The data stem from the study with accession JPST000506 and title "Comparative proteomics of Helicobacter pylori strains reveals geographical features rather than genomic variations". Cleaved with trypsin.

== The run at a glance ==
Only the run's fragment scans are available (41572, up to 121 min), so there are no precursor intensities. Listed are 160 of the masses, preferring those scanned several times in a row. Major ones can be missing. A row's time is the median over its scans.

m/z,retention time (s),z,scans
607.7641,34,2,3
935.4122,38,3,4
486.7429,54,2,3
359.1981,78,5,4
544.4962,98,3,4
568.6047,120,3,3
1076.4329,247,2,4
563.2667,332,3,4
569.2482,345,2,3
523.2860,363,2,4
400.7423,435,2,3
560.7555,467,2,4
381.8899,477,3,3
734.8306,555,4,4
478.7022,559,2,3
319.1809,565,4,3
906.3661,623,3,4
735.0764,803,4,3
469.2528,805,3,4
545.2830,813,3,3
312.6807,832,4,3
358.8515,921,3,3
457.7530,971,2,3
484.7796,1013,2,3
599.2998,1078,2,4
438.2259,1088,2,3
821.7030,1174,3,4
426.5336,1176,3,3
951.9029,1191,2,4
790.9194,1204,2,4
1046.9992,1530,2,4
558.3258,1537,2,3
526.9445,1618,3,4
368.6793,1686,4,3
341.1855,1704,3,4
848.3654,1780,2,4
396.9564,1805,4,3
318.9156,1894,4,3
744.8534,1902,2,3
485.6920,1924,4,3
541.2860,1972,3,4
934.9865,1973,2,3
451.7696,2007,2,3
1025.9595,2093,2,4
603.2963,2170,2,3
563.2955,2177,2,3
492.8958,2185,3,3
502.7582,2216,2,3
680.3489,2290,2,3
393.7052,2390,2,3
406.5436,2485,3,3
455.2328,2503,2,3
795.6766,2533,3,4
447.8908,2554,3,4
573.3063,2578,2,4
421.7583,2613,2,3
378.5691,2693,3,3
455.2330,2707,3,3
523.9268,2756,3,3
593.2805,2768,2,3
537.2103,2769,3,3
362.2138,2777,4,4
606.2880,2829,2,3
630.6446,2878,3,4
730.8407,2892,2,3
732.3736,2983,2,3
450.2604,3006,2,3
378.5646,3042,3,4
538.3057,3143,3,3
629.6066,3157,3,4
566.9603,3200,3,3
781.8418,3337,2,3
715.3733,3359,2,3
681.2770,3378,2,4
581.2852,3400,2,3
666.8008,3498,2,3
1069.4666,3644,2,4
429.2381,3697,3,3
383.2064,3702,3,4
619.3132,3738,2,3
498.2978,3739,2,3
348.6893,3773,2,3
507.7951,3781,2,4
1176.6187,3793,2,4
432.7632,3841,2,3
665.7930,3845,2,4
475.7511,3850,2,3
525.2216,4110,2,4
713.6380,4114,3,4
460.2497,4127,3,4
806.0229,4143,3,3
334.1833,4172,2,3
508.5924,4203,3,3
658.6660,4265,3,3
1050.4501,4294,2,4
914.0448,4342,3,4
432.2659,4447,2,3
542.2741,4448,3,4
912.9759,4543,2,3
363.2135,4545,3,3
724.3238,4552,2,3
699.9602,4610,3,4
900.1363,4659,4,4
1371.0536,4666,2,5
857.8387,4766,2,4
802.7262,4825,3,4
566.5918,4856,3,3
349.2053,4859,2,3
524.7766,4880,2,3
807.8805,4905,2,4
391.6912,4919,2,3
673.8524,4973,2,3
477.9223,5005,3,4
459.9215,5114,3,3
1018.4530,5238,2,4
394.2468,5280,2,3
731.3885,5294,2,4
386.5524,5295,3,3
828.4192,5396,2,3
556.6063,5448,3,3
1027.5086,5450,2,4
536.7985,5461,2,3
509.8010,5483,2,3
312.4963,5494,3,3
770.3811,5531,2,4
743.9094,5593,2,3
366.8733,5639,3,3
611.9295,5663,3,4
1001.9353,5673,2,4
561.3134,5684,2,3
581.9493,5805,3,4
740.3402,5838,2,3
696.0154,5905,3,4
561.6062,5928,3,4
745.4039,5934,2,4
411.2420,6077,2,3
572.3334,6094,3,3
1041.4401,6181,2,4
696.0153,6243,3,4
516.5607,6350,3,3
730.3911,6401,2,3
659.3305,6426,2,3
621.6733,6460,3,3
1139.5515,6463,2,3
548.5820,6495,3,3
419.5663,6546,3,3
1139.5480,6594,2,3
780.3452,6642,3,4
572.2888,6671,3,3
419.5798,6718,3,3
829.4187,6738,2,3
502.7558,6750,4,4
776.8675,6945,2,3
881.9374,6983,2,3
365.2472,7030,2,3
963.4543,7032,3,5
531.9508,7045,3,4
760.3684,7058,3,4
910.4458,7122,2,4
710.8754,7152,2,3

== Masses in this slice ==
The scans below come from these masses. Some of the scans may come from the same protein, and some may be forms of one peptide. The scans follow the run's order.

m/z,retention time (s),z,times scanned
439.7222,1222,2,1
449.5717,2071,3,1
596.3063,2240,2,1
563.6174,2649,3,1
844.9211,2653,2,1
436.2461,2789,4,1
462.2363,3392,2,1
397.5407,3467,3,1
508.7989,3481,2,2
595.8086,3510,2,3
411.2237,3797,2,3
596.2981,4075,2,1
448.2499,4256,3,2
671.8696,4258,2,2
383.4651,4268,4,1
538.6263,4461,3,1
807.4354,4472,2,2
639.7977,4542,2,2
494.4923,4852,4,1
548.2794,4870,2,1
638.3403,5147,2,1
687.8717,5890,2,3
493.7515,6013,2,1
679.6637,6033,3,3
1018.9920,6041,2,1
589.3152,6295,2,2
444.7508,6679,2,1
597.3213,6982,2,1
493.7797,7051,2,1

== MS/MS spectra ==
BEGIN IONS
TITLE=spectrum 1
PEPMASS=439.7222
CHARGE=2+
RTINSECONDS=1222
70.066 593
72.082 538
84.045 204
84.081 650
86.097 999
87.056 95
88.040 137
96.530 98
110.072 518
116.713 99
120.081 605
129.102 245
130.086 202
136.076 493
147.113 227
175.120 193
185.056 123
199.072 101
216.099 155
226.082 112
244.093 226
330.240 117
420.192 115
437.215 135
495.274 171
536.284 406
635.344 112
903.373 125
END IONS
What it could be:
1. NEVVFDR (95%)
From: UvrABC system protein B (uvrB, P94846)
Assignments: 72.082 imm(V) | 84.045 imm(E-H2O) | 87.056 a1 | 88.040 imm(D) | 120.081 imm(F) | 175.120 y1 | 216.099 a2 | 226.082 b2-H2O | 244.093 b2 | 420.192 y3-NH3 | 437.215 y3 | 536.284 y4

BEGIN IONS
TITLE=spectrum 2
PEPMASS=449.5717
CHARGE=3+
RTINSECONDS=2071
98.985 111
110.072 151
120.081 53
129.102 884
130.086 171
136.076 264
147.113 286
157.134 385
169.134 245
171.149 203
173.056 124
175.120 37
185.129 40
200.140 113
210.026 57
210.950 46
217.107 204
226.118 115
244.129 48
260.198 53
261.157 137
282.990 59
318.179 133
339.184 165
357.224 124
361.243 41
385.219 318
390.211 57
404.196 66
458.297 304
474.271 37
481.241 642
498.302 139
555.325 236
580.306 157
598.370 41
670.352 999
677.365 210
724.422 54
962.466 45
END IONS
What it could be:
1. REVLGDPVYGNK (99%)
From: Small ribosomal subunit protein uS7 (rpsG, P66609)
Assignments: 129.102 y1-H2O | 130.086 y1-NH3 | 136.076 imm(Y) | 147.113 y1 | 173.056 int GD | 244.129 y2-NH3 | 261.157 y2 | 318.179 y3 | 339.184 y6^2+ | 357.224 a3 | 385.219 b3 | 481.241 y4 | 498.302 b4 | 555.325 b5 | 580.306 y5 | 670.352 b6 | 677.365 y6

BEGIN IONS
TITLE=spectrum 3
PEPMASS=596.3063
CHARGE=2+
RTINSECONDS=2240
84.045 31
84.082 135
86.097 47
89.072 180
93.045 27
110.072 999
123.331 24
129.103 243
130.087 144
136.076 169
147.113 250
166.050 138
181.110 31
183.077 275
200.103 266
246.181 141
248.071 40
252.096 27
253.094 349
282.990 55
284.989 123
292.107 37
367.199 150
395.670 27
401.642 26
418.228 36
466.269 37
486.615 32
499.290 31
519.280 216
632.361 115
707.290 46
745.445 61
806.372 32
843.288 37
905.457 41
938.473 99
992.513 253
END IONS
What it could be:
1. AQSC(cam)LITGDVK (99%)
From: GTP cyclohydrolase 1 type 2 (HP_0959, O25613) (or a close relative)
Assignments: 84.045 imm(Q-NH3) | 84.082 imm(K-NH3) | 86.097 imm(L/I) | 129.103 y1-H2O | 130.087 y1-NH3 | 147.113 y1 | 183.077 b2-NH3 | 200.103 b2 | 246.181 y2 | 418.228 y4 | 519.280 y5 | 632.361 y6 | 745.445 y7 | 992.513 y9

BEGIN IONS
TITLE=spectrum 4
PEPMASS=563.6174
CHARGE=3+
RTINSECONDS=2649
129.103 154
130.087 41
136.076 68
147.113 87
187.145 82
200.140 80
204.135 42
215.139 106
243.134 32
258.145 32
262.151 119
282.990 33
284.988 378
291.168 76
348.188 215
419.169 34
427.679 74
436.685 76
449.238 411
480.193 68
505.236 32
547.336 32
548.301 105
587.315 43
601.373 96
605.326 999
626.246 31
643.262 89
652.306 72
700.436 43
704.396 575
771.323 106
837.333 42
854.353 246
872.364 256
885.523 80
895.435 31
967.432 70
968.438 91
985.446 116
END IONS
What it could be:
1. NNNHYQTLVGVTGSGK (99%)
From: UvrABC system protein B (uvrB, P94846)
Assignments: 129.103 y1-H2O | 130.087 y1-NH3 | 136.076 imm(Y) | 147.113 y1 | 187.145 int TL-CO | 204.135 y2 | 215.139 int TL | 258.145 int GVT | 291.168 y3 | 348.188 y4 | 427.679 b7-H2O^2+ | 436.685 b7^2+ | 449.238 y5 | 480.193 b4 | 548.301 y6 | 587.315 y7-H2O | 605.326 y7 | 643.262 b5 | 704.396 y8 | 771.323 b6 | 854.353 b7-H2O | 872.364 b7 | 967.432 b8-H2O | 968.438 b8-NH3 | 985.446 b8

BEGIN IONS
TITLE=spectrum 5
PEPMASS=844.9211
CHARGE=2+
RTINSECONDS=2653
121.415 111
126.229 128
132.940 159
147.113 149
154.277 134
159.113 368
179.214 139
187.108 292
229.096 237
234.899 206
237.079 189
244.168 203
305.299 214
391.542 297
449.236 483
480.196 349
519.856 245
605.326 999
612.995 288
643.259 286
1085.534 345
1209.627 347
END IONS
The same neutral mass as scan 4, at another charge and at about the same time. The peaks in common include scan 4's b4, b5, y1, y5 and y7.
What it could be:
1. NNNHYQTLVGVTGSGK (90%)
From: UvrABC system protein B (uvrB, P94846)
Assignments: 147.113 y1 | 187.108 y2-NH3 | 229.096 b2 | 449.236 y5 | 480.196 b4 | 605.326 y7 | 643.259 b5

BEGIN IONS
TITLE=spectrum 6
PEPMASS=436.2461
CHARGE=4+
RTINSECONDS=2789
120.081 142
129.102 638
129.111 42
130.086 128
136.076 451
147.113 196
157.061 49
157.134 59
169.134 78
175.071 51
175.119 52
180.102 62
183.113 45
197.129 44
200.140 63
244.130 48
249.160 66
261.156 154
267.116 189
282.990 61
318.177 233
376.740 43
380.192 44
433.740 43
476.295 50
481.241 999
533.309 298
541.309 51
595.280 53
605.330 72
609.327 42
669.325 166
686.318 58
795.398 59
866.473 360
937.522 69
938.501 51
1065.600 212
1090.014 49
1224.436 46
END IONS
Against scan 2, the neutral mass is about 395.26 Da heavier. The peaks in common include scan 2's y1, y2, y3 and y4. Shifted by that mass: scan 2's b6 to 1065.600 (b10 here).
What it could be:
1. KAPVREVLGDPVYGNK (90%)
From: Small ribosomal subunit protein uS7 (rpsG, P66609)
Assignments: 129.102 y1-H2O | 130.086 y1-NH3 | 136.076 imm(Y) | 147.113 y1 | 169.134 int PV-CO | 183.113 b2-NH3 | 197.129 int PV | 200.140 b2 | 244.130 y2-NH3 | 261.156 y2 | 318.177 y3 | 481.241 y4 | 533.309 b10^2+ | 1065.600 b10

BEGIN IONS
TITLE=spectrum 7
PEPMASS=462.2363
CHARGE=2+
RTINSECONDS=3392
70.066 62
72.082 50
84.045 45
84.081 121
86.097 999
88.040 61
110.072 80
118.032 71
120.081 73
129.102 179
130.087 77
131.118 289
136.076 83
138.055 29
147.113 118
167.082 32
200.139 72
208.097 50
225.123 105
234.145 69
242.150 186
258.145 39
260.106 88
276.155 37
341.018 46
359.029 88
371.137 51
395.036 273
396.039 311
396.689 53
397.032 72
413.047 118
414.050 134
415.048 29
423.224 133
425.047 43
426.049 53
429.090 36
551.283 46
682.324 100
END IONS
What it could be:
1. LQMQFEK (99%)
From: Flagellar assembly protein FliH (BB432_02340, A0AAX0RJB1)
Assignments: 84.045 imm(E-H2O) | 84.081 imm(K-NH3) | 86.097 imm(L/I) | 120.081 imm(F) | 129.102 y1-H2O | 130.087 y1-NH3 | 147.113 y1 | 225.123 b2-NH3 | 242.150 b2 | 258.145 y2-H2O | 260.106 int QM | 276.155 y2 | 396.689 y6-H2O^2+ | 423.224 y3 | 551.283 y4 | 682.324 y5

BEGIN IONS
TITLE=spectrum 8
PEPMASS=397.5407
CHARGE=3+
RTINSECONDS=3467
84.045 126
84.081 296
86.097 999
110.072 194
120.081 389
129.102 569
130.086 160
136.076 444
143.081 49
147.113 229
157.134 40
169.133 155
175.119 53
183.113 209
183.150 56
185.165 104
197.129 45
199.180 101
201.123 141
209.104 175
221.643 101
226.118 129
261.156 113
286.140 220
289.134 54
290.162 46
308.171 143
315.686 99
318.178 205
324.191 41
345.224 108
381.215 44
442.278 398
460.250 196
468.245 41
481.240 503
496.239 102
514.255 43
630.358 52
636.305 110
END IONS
Against scan 2, the neutral mass is about 156.09 Da lighter. Shared peaks include that scan's y1, y2, y3 and y4. Shifted by that mass: scan 2's b6 to 514.255 (b5 here).
What it could be:
1. EVLGDPVYGNK (99%)
From: Small ribosomal subunit protein uS7 (rpsG, P66609)
Assignments: 84.045 imm(E-H2O) | 84.081 imm(K-NH3) | 86.097 imm(L/I) | 129.102 y1-H2O | 130.086 y1-NH3 | 136.076 imm(Y) | 147.113 y1 | 169.133 int PV-CO | 197.129 int PV | 201.123 a2 | 261.156 y2 | 286.140 int LGD | 318.178 y3 | 324.191 b3-H2O | 381.215 b4-H2O | 481.240 y4 | 496.239 b5-H2O | 514.255 b5

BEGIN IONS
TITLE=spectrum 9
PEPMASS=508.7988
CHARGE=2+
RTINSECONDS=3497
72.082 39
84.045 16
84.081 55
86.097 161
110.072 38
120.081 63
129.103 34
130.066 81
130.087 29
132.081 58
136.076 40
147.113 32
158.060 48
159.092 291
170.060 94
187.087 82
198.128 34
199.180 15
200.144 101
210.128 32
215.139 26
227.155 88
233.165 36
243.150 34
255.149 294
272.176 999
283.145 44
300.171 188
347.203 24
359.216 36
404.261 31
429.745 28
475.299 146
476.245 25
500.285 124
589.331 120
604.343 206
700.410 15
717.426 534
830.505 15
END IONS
What it could be:
1. WILEATRK (99%)
From: Small ribosomal subunit protein uS7 (rpsG, P66609)
Assignments: 84.045 imm(E-H2O) | 84.081 imm(K-NH3) | 86.097 imm(L/I) | 129.103 y1-H2O | 130.087 y1-NH3 | 147.113 y1 | 159.092 imm(W) | 272.176 a2 | 300.171 b2 | 359.216 y6^2+ | 404.261 y3 | 475.299 y4 | 500.285 prec-NH3^2+ | 604.343 y5 | 717.426 y6 | 830.505 y7

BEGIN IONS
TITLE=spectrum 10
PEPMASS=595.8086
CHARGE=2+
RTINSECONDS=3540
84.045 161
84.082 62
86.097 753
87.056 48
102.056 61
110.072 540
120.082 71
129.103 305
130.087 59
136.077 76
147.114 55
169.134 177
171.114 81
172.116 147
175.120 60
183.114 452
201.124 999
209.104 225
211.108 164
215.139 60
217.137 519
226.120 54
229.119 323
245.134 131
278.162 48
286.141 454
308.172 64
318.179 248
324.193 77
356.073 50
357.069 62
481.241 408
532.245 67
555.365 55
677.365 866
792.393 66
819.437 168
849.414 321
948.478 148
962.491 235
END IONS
Same neutral mass as scan 8, at another charge. Recurring here: that scan's y1, y3 and y4.
What it could be:
1. EVLGDPVYGNK (99%)
From: Small ribosomal subunit protein uS7 (rpsG, P66609)
Assignments: 84.045 imm(E-H2O) | 84.082 imm(K-NH3) | 86.097 imm(L/I) | 87.056 imm(N) | 102.056 a1 | 129.103 y1-H2O | 130.087 y1-NH3 | 136.077 imm(Y) | 147.114 y1 | 171.114 int LG | 201.124 a2 | 211.108 b2-H2O | 229.119 b2 | 286.141 int LGD | 318.179 y3 | 324.193 b3-H2O | 481.241 y4 | 677.365 y6 | 792.393 y7 | 849.414 y8 | 962.491 y9

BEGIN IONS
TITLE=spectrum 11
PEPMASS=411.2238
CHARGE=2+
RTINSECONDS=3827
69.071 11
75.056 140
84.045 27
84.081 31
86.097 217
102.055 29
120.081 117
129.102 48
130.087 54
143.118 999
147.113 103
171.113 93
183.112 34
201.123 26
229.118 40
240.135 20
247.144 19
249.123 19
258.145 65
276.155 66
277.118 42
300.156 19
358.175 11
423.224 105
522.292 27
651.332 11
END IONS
What it could be:
1. GIEVFEK (99%)
From: Small ribosomal subunit protein uS7 (rpsG, P66609)
Assignments: 84.045 imm(E-H2O) | 84.081 imm(K-NH3) | 86.097 imm(L/I) | 102.055 imm(E) | 120.081 imm(F) | 129.102 y1-H2O | 130.087 y1-NH3 | 143.118 a2 | 147.113 y1 | 171.113 b2 | 201.123 int EV-CO | 229.118 int EV | 247.144 int VF | 249.123 int FE-CO | 258.145 y2-H2O | 276.155 y2 | 277.118 int FE | 300.156 b3 | 423.224 y3 | 522.292 y4 | 651.332 y5

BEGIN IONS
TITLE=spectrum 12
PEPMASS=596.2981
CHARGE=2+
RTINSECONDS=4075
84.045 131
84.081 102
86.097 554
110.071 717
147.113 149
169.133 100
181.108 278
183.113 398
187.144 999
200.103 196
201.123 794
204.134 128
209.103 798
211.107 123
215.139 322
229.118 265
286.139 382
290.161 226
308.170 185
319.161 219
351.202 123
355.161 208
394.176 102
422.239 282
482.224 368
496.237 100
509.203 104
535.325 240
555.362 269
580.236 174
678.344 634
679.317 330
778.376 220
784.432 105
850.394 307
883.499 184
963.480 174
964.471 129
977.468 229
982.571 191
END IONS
Against scan 10, the neutral mass is about 0.98 Da heavier. Shared peaks include that scan's b2 and y1. Moved by the same mass: that scan's y3 to 319.161, y4 to 482.224, y6 to 678.344, y8 to 850.394, y9 to 963.480.
What it could be:
1. EVLGDPVYGN(deam)K (98%)
From: Small ribosomal subunit protein uS7 (rpsG, P66609)
Assignments: 84.045 imm(E-H2O) | 84.081 imm(K-NH3) | 86.097 imm(L/I) | 147.113 y1 | 201.123 a2 | 211.107 b2-H2O | 229.118 b2 | 286.139 int LGD | 319.161 y3 | 482.224 y4 | 496.237 b5-H2O | 678.344 y6 | 850.394 y8 | 963.480 y9

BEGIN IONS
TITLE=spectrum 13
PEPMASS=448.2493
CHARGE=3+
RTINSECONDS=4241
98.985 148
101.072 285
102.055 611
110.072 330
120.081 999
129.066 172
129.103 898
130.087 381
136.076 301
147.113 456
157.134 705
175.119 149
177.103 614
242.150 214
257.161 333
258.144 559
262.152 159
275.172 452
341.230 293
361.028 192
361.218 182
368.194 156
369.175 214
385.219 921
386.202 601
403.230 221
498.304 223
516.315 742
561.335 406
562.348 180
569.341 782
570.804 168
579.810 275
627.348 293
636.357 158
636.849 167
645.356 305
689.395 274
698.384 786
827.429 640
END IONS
What it could be:
1. ALRIDEELQQK (99%)
From: DUF2018 family protein (BIZ48_00620, A0A1Q9JB95)
Assignments: 101.072 imm(Q) | 102.055 imm(E) | 129.103 y1-H2O | 130.087 y1-NH3 | 147.113 y1 | 157.134 a2 | 242.150 int LQ | 257.161 y2-H2O | 258.144 y2-NH3 | 275.172 y2 | 341.230 b3 | 385.219 y3-H2O | 386.202 y3-NH3 | 403.230 y3 | 498.304 y4-H2O | 516.315 y4 | 569.341 b5 | 570.804 y9-H2O^2+ | 579.810 y9^2+ | 627.348 y5-H2O | 636.357 y10^2+ | 645.356 y5 | 698.384 b6 | 827.429 b7

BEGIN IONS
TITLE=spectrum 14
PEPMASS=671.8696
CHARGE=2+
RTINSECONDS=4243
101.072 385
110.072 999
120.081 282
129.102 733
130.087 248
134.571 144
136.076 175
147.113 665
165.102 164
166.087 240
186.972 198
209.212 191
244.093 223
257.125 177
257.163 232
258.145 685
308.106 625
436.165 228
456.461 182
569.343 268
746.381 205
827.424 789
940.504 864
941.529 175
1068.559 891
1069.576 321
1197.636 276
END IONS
The same neutral mass as scan 13, at another charge and at about the same time. Shared peaks include that scan's b5, b7 and y1.
What it could be:
1. ALRIDEELQQK (99%)
From: DUF2018 family protein (BIZ48_00620, A0A1Q9JB95)
Assignments: 101.072 imm(Q) | 129.102 y1-H2O | 130.087 y1-NH3 | 147.113 y1 | 257.125 int QQ | 258.145 y2-NH3 | 569.343 b5 | 827.424 b7 | 940.504 b8 | 1068.559 b9

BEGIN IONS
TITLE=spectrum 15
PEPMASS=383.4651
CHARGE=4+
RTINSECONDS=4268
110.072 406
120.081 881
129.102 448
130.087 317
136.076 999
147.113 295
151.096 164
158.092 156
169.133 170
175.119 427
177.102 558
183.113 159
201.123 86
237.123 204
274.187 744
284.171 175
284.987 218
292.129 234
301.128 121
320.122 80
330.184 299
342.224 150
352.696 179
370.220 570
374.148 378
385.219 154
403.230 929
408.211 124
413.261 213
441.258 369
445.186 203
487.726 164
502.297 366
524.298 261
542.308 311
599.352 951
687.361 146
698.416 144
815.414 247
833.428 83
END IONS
What it could be:
1. RVGGATYQVPVEVR (99%)
From: Small ribosomal subunit protein uS7 (rpsG, P66609)
Assignments: 120.081 b2-NH3^2+ | 136.076 imm(Y) | 158.092 y1-NH3 | 175.119 y1 | 177.102 b4-NH3^2+ | 274.187 y2 | 292.129 int YQ | 342.224 a4 | 370.220 b4 | 385.219 y3-H2O | 403.230 y3 | 408.211 b8-H2O^2+ | 413.261 a5 | 441.258 b5 | 502.297 y4 | 524.298 b6-H2O | 542.308 b6 | 599.352 y5 | 687.361 b7-H2O | 698.416 y6 | 815.414 b8-H2O | 833.428 b8

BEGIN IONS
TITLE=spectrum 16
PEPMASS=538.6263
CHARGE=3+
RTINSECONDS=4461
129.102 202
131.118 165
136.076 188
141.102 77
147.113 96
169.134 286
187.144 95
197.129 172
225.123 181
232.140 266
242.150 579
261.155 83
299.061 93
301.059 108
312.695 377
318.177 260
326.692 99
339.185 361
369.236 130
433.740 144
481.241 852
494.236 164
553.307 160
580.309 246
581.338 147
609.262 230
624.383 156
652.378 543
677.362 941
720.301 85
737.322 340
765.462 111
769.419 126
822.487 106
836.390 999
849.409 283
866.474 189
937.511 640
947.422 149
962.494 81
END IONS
Compared with scan 6, this peptide measures about 128.10 Da lighter. The peaks in common include that scan's y1, y2, y3 and y4. Moved by the same mass: scan 6's b10 to 937.511 (b9 here).
What it could be:
1. APVREVLGDPVYGNK (99%)
From: Small ribosomal subunit protein uS7 (rpsG, P66609)
Assignments: 129.102 y1-H2O | 136.076 imm(Y) | 141.102 a2 | 147.113 y1 | 169.134 int PV-CO | 197.129 int PV | 261.155 y2 | 318.177 y3 | 326.692 b6^2+ | 339.185 y6^2+ | 481.241 y4 | 553.307 b5 | 580.309 y5 | 581.338 int PVREV | 624.383 a6 | 652.378 b6 | 677.362 y6 | 765.462 b7 | 822.487 b8 | 849.409 y8 | 937.511 b9 | 962.494 y9
Further peaks fit a co-eluting peptide: LQVQDFDGR [z=2] - 232.140 y2 | 242.150 b2 | 494.236 y4 | 609.262 y5 | 737.322 y6 | 836.390 y7

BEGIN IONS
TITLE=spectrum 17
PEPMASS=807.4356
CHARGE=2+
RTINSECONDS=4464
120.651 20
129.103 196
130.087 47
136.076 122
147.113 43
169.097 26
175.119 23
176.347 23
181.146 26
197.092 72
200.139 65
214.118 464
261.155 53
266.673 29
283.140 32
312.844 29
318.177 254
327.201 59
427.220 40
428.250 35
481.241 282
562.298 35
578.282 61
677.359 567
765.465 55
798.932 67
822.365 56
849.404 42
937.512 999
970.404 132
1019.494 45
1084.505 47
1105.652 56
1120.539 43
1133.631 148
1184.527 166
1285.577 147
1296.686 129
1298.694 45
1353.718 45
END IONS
Same neutral mass as scan 16, in a different charge state and at about the same time. The peaks in common include that scan's b7, b9, y1, y2, y3, y4, y6 and y8.
What it could be:
1. APVREVLGDPVYGNK (99%)
From: Small ribosomal subunit protein uS7 (rpsG, P66609)
Assignments: 129.103 y1-H2O | 130.087 y1-NH3 | 136.076 imm(Y) | 147.113 y1 | 169.097 b2 | 261.155 y2 | 318.177 y3 | 481.241 y4 | 677.359 y6 | 765.465 b7 | 798.932 prec-NH3^2+ | 849.404 y8 | 937.512 b9 | 1133.631 b11 | 1296.686 b12 | 1353.718 b13

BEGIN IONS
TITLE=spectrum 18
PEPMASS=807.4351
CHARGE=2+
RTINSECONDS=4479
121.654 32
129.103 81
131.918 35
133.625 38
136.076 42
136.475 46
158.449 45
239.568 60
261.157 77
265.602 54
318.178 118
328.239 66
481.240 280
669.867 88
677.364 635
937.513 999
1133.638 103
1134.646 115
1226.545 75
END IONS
The same precursor as scan 17 and at about the same time. Recurring here: that scan's b9, b11, y2, y3, y4 and y6.
What it could be:
1. APVREVLGDPVYGNK (90%)
From: Small ribosomal subunit protein uS7 (rpsG, P66609)
Assignments: 129.103 y1-H2O | 136.076 imm(Y) | 261.157 y2 | 318.178 y3 | 481.240 y4 | 677.364 y6 | 937.513 b9 | 1133.638 b11 | 1134.646 b11 M+1

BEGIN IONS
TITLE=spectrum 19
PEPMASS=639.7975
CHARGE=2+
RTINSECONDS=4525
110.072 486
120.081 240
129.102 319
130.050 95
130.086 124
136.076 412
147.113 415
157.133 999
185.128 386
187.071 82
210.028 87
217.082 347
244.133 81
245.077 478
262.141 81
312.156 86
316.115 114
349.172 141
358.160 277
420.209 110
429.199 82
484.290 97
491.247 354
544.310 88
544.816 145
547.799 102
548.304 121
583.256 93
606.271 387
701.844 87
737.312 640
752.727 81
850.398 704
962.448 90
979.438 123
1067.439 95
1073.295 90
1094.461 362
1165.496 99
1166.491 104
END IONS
What it could be:
1. LAN(deam)ELMDAASDK (99%)
From: Small ribosomal subunit protein uS7 (rpsG, P66609)
Assignments: 129.102 y1-H2O | 130.086 y1-NH3 | 147.113 y1 | 157.133 a2 | 185.128 b2 | 187.071 int AN(deam) | 217.082 int N(deam)E-CO | 244.133 y2-H2O | 245.077 int N(deam)E | 262.141 y2 | 316.115 int AN(deam)E | 349.172 y3 | 358.160 int N(deam)EL | 420.209 y4 | 429.199 b4 | 491.247 y5 | 583.256 y11^2+ | 606.271 y6 | 737.312 y7 | 850.398 y8 | 979.438 y9 | 1094.461 y10 | 1165.496 y11 | 1166.491 y11 M+1

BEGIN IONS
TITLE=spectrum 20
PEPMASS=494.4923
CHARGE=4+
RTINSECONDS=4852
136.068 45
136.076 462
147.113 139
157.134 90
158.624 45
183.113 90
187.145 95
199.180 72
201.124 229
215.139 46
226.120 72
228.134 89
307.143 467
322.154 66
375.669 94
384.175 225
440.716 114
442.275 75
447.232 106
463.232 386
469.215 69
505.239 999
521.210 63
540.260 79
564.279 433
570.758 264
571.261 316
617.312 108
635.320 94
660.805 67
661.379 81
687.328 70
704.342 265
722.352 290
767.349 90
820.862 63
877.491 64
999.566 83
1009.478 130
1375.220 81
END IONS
What it could be:
1. QRTEHDLEMISATGVC(cam)K (99%)
From: UvrABC system protein B (uvrB, P94846)
Assignments: 147.113 y1 | 183.113 int IS-H2O | 201.124 int IS | 307.143 y2 | 375.669 b6-NH3^2+ | 384.175 b6^2+ | 440.716 b7^2+ | 463.232 y4 | 505.239 b8^2+ | 564.279 y5 | 570.758 b9^2+ | 571.261 b9^2+ M+1 | 617.312 y6-H2O | 635.320 y6 | 704.342 y7-H2O | 722.352 y7 | 767.349 b6 | 1009.478 b8

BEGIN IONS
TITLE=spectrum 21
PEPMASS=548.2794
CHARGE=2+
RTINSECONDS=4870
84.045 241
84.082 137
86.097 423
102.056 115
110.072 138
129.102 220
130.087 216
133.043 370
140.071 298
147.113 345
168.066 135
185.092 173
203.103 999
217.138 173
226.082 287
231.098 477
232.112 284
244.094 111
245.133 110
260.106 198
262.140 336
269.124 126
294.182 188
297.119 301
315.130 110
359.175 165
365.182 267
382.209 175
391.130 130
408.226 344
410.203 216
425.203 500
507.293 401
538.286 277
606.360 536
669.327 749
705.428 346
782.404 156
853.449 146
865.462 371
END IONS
What it could be:
1. TDC(cam)IVVNFK (95%)
From: indole-3-glycerol-phosphate synthase (BB432_03555, A0AAX0RIB2)
Assignments: 84.082 imm(K-NH3) | 86.097 imm(L/I) | 129.102 y1-H2O | 130.087 y1-NH3 | 133.043 imm(C(cam)) | 147.113 y1 | 294.182 y2 | 408.226 y3 | 507.293 y4 | 606.360 y5

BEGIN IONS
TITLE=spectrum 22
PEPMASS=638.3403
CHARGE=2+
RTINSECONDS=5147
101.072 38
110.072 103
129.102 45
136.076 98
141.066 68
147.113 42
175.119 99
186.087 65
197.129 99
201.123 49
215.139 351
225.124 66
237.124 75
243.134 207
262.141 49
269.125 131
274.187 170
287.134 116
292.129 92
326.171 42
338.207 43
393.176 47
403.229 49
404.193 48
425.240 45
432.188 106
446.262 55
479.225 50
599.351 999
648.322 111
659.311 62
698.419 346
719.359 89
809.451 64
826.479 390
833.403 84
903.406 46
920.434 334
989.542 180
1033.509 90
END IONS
Against scan 15, this peptide measures about 255.17 Da lighter. The peaks in common include that scan's y1, y2, y3, y5 and y6. Moved by the same mass: that scan's b5 to 186.087 (b3 here).
What it could be:
1. GGATYQVPVEVR (99%)
From: Small ribosomal subunit protein uS7 (rpsG, P66609)
Assignments: 101.072 imm(Q) | 136.076 imm(Y) | 175.119 y1 | 186.087 b3 | 197.129 int VP | 269.125 b4-H2O | 274.187 y2 | 287.134 b4 | 292.129 int YQ | 326.171 int PVE | 393.176 int TYQ | 403.229 y3 | 425.240 int VPVE | 432.188 b5-H2O | 599.351 y5 | 659.311 b7-H2O | 698.419 y6 | 809.451 y7-NH3 | 826.479 y7 | 989.542 y8

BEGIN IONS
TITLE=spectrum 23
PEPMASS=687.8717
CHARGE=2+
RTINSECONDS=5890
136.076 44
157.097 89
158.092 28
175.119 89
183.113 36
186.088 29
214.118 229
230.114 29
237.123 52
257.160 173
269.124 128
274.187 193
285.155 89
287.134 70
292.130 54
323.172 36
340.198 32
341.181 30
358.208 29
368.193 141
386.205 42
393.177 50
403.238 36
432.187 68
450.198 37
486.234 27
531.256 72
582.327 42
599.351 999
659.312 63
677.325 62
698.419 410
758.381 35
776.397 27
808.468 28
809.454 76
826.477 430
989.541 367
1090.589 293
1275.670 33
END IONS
Relative to scan 22, this peptide measures about 99.06 Da heavier. The peaks in common include scan 22's y1, y2, y5, y6, y7 and y8. Shifted by that mass: scan 22's b3 to 285.155 (b4 here), b4 to 386.205 (b5 here).
What it could be:
1. VGGATYQVPVEVR (99%)
From: Small ribosomal subunit protein uS7 (rpsG, P66609)
Assignments: 136.076 imm(Y) | 157.097 b2 | 158.092 y1-NH3 | 175.119 y1 | 186.088 int GGA | 214.118 b3 | 230.114 int GAT | 257.160 y2-NH3 | 274.187 y2 | 285.155 b4 | 287.134 int GGAT | 292.130 int YQ | 358.208 a5 | 368.193 b5-H2O | 386.205 b5 | 393.177 int TYQ | 531.256 b6-H2O | 582.327 y5-NH3 | 599.351 y5 | 659.312 b7-H2O | 677.325 b7 | 698.419 y6 | 758.381 b8-H2O | 776.397 b8 | 808.468 y7-H2O | 809.454 y7-NH3 | 826.477 y7 | 989.541 y8 | 1090.589 y9 | 1275.670 y12

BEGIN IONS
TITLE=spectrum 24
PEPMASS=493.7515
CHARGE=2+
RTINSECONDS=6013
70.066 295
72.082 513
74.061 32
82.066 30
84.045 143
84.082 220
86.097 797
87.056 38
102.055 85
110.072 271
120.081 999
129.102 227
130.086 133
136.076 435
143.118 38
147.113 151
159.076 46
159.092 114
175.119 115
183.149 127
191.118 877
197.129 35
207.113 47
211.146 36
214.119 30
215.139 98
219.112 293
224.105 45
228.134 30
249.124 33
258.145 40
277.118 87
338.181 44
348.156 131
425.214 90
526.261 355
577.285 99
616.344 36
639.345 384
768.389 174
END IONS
What it could be:
1. AFEITSYR (99%)
From: UvrABC system protein B (uvrB, P94846)
Assignments: 74.061 imm(T) | 84.045 imm(E-H2O) | 86.097 imm(L/I) | 102.055 imm(E) | 120.081 imm(F) | 136.076 imm(Y) | 175.119 y1 | 191.118 a2 | 197.129 int IT-H2O | 215.139 int IT | 219.112 b2 | 249.124 int FE-CO | 277.118 int FE | 338.181 y2 | 348.156 b3 | 425.214 y3 | 526.261 y4 | 639.345 y5 | 768.389 y6

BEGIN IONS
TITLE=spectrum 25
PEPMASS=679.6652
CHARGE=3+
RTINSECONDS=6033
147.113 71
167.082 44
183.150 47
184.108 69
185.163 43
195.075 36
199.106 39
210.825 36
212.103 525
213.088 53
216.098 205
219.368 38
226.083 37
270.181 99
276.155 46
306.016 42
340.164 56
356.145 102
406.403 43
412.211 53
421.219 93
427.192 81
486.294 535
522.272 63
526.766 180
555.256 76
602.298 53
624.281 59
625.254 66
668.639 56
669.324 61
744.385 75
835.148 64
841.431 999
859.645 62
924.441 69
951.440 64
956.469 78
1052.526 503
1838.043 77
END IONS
What it could be:
1. TNPNGASLETPNPEEPLEK (99%)
From: Flagellar assembly protein FliH (BB432_02340, A0AAX0RJB1)
Assignments: 147.113 y1 | 184.108 int NP-CO | 199.106 int TP | 212.103 int NP | 216.098 b2 | 276.155 y2 | 340.164 int PNGA | 356.145 int PEE | 412.211 y7-H2O^2+ | 421.219 y7^2+ | 427.192 b4 | 486.294 y4 | 526.766 y9^2+ | 555.256 b6 | 625.254 b7-NH3 | 841.431 y7 | 1052.526 y9

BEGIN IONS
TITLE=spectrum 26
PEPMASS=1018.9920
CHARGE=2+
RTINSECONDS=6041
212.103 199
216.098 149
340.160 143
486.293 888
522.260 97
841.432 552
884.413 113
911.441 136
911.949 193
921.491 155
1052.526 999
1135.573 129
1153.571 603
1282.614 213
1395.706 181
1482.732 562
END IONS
Same neutral mass as scan 25, in a different charge state and at about the same time. Shared peaks include scan 25's b2, y4, y7 and y9.
What it could be:
1. TNPNGASLETPNPEEPLEK (90%)
From: Flagellar assembly protein FliH (BB432_02340, A0AAX0RJB1)
Assignments: 212.103 int NP | 216.098 b2 | 340.160 int PNGA | 486.293 y4 | 841.432 y7 | 884.413 b9 | 911.441 y17^2+ | 911.949 y17^2+ M+1 | 1052.526 y9 | 1135.573 y10-H2O | 1153.571 y10 | 1282.614 y11 | 1395.706 y12 | 1482.732 y13

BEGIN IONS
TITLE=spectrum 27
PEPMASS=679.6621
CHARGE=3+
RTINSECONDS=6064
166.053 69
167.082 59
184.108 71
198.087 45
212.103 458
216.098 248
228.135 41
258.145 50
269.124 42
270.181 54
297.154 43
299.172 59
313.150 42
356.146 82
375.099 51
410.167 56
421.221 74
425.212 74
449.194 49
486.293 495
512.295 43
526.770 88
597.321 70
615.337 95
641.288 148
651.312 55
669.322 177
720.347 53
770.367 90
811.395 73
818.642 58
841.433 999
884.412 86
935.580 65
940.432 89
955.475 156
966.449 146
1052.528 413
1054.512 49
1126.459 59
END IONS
The same neutral mass as scan 26, in a different charge state and at about the same time. Shared peaks include that scan's b2, b9, y4, y7 and y9.
What it could be:
1. TNPNGASLETPNPEEPLEK (90%)
From: Flagellar assembly protein FliH (BB432_02340, A0AAX0RJB1)
Assignments: 184.108 int NP-CO | 198.087 b2-H2O | 212.103 int NP | 216.098 b2 | 258.145 y2-H2O | 269.124 int PNG | 313.150 b3 | 356.146 int PEE | 410.167 b4-NH3 | 421.221 y7^2+ | 486.293 y4 | 526.770 y9^2+ | 597.321 y5-H2O | 615.337 y5 | 841.433 y7 | 884.412 b9 | 955.475 y8 | 1052.528 y9

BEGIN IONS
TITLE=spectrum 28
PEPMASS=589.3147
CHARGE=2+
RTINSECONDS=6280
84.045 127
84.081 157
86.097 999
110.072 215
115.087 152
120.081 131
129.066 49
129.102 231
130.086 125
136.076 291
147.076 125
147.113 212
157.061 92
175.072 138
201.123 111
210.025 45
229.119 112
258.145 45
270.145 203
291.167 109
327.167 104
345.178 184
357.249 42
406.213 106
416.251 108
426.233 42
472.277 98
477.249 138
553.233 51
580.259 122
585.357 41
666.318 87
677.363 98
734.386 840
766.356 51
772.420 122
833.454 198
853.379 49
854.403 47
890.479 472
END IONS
What it could be:
1. SSLGVGSLAC(cam)VK (99%)
From: GTP cyclohydrolase 1 type 2 (HP_0959, O25613)
Assignments: 84.081 imm(K-NH3) | 86.097 imm(L/I) | 129.102 y1-H2O | 130.086 y1-NH3 | 147.076 a2 | 147.113 y1 | 157.061 b2-H2O | 175.072 b2 | 201.123 int SL | 258.145 int SLG | 270.145 b3-H2O | 327.167 b4-H2O | 345.178 b4 | 406.213 y3 | 426.233 b5-H2O | 477.249 y4 | 677.363 y6 | 734.386 y7 | 772.420 b9 | 833.454 y8 | 890.479 y9

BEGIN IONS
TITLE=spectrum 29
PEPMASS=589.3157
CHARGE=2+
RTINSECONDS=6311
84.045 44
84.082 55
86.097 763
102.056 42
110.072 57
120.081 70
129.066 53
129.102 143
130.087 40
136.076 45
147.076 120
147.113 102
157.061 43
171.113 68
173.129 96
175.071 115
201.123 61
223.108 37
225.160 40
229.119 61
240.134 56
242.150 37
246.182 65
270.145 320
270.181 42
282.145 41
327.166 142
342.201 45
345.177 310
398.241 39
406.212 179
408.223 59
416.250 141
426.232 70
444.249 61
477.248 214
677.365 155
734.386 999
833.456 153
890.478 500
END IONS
Same precursor as scan 28. Recurring here: that scan's b4, y1, y3, y4, y6, y7, y8 and y9.
What it could be:
1. SSLGVGSLAC(cam)VK (99%)
From: GTP cyclohydrolase 1 type 2 (HP_0959, O25613)
Assignments: 84.082 imm(K-NH3) | 86.097 imm(L/I) | 129.102 y1-H2O | 130.087 y1-NH3 | 147.076 a2 | 147.113 y1 | 157.061 b2-H2O | 171.113 int LG | 173.129 int SL-CO | 175.071 b2 | 201.123 int SL | 246.182 y2 | 270.145 b3-H2O | 270.181 int LGV | 327.166 b4-H2O | 345.177 b4 | 406.212 y3 | 408.223 y8-H2O^2+ | 416.250 a5 | 426.232 b5-H2O | 444.249 b5 | 477.248 y4 | 677.365 y6 | 734.386 y7 | 833.456 y8 | 890.478 y9

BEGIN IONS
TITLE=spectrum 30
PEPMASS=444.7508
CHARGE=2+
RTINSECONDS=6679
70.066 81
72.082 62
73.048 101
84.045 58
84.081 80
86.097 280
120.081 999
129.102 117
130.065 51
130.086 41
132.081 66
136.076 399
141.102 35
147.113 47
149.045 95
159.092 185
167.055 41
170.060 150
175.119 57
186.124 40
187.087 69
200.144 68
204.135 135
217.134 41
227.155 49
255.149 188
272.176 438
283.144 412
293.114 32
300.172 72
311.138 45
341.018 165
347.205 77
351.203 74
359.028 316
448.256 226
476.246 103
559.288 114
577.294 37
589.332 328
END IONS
Against scan 9, the neutral mass is about 128.10 Da lighter. The peaks in common include scan 9's b2. Shifted by that mass: that scan's y4 to 347.205 (y3 here), y5 to 476.246 (y4 here), y6 to 589.332 (y5 here).
What it could be:
1. WILEATR (99%)
From: Small ribosomal subunit protein uS7 (rpsG, P66609)
Assignments: 84.045 imm(E-H2O) | 86.097 imm(L/I) | 159.092 imm(W) | 175.119 y1 | 272.176 a2 | 300.172 b2 | 347.205 y3 | 476.246 y4 | 589.332 y5

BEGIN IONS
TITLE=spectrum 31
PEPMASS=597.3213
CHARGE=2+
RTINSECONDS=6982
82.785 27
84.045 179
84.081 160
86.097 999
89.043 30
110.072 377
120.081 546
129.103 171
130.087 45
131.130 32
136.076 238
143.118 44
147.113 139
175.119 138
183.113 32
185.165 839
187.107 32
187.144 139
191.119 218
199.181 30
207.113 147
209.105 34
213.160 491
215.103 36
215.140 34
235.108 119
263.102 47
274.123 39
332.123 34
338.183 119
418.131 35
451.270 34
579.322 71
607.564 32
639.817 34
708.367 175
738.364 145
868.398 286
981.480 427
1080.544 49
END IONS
What it could be:
1. IVLC(cam)EQIYR (99%)
From: Ribosomal RNA large subunit methyltransferase H (rlmH, O25603)
Assignments: 84.045 imm(E-H2O) | 86.097 imm(L/I) | 136.076 imm(Y) | 175.119 y1 | 185.165 a2 | 213.160 b2 | 274.123 int LC(cam) | 338.183 y2 | 451.270 y3 | 579.322 y4 | 708.367 y5 | 868.398 y6 | 981.480 y7 | 1080.544 y8

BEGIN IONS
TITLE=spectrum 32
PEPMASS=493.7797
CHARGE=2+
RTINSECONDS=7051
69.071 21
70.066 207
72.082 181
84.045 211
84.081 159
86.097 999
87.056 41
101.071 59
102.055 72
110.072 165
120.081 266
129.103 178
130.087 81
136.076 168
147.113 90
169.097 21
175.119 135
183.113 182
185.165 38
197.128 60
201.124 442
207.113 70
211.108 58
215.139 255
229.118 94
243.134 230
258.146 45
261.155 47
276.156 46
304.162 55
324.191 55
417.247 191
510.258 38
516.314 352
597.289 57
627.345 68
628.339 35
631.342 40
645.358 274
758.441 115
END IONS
What it could be:
1. EVLEVLER (99%)
From: a variant or close relative of GTP cyclohydrolase 1 type 2 (HP_0959, O25613)
Assignments: 72.082 imm(V) | 84.045 imm(E-H2O) | 86.097 imm(L/I) | 102.055 a1 | 175.119 y1 | 201.124 a2 | 211.108 b2-H2O | 215.139 int LE-CO | 229.118 b2 | 243.134 int LE | 304.162 y2 | 324.191 b3-H2O | 417.247 y3 | 516.314 y4 | 627.345 y5-H2O | 645.358 y5 | 758.441 y6

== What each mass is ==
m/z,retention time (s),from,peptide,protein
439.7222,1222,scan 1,NEVVFDR,uvrB
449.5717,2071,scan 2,REVLGDPVYGNK,rpsG
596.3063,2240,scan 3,AQSC(cam)LITGDVK,HP_0959 (or a close relative)
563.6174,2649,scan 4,NNNHYQTLVGVTGSGK,uvrB
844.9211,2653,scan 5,NNNHYQTLVGVTGSGK,uvrB
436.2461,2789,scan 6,KAPVREVLGDPVYGNK,rpsG
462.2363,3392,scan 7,LQMQFEK,Flagellar assembly protein FliH (A0AAX0RJB1)
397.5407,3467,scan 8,EVLGDPVYGNK,rpsG
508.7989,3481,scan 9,WILEATRK,rpsG
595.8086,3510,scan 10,EVLGDPVYGNK,rpsG
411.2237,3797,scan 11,GIEVFEK,rpsG
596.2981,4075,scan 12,EVLGDPVYGN(deam)K,rpsG
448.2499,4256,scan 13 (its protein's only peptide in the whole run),ALRIDEELQQK,DUF2018 family protein (A0A1Q9JB95) (rests on one peptide)
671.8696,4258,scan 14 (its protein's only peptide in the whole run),ALRIDEELQQK,DUF2018 family protein (A0A1Q9JB95) (rests on one peptide)
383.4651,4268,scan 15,RVGGATYQVPVEVR,rpsG
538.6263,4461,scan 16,APVREVLGDPVYGNK,rpsG
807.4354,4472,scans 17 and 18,APVREVLGDPVYGNK,rpsG
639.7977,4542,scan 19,LAN(deam)ELMDAASDK,rpsG
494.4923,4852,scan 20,QRTEHDLEMISATGVC(cam)K,uvrB
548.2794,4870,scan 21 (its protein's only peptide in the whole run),TDC(cam)IVVNFK,indole-3-glycerol-phosphate synthase (A0AAX0RIB2) (rests on one peptide)
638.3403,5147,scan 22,GGATYQVPVEVR,rpsG
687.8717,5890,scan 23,VGGATYQVPVEVR,rpsG
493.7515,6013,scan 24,AFEITSYR,uvrB
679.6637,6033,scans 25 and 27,TNPNGASLETPNPEEPLEK,Flagellar assembly protein FliH (A0AAX0RJB1)
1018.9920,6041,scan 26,TNPNGASLETPNPEEPLEK,Flagellar assembly protein FliH (A0AAX0RJB1)
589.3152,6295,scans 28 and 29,SSLGVGSLAC(cam)VK,HP_0959
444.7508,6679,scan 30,WILEATR,rpsG
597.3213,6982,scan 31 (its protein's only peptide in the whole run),IVLC(cam)EQIYR,rlmH (rests on one peptide)
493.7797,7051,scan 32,EVLEVLER,a variant or close relative of HP_0959

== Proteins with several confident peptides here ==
- Scans 1, 4, 5, 20 and 24: 4 peptides of UvrABC system protein B (uvrB, P94846). These scans cover residues 29-44, 183-189, 287-303 and 566-573 of its 658 residues.
- Scans 2, 6, 8, 9, 10, 11, 12, 15, 16, 17, 18, 19, 22, 23 and 30: 11 peptides of Small ribosomal subunit protein uS7 (rpsG, P66609). These scans cover residues 5-20, 57-63, 78-91, 102-109 and 119-130 of its 155 residues.
- Scans 3, 28, 29 and 32: 3 peptides of GTP cyclohydrolase 1 type 2 (HP_0959, O25613) or of its close relatives.
- Scans 7, 25, 26 and 27: 2 peptides of Flagellar assembly protein FliH (BB432_02340, A0AAX0RJB1). These scans cover residues 27-45 and 70-76 of its 250 residues.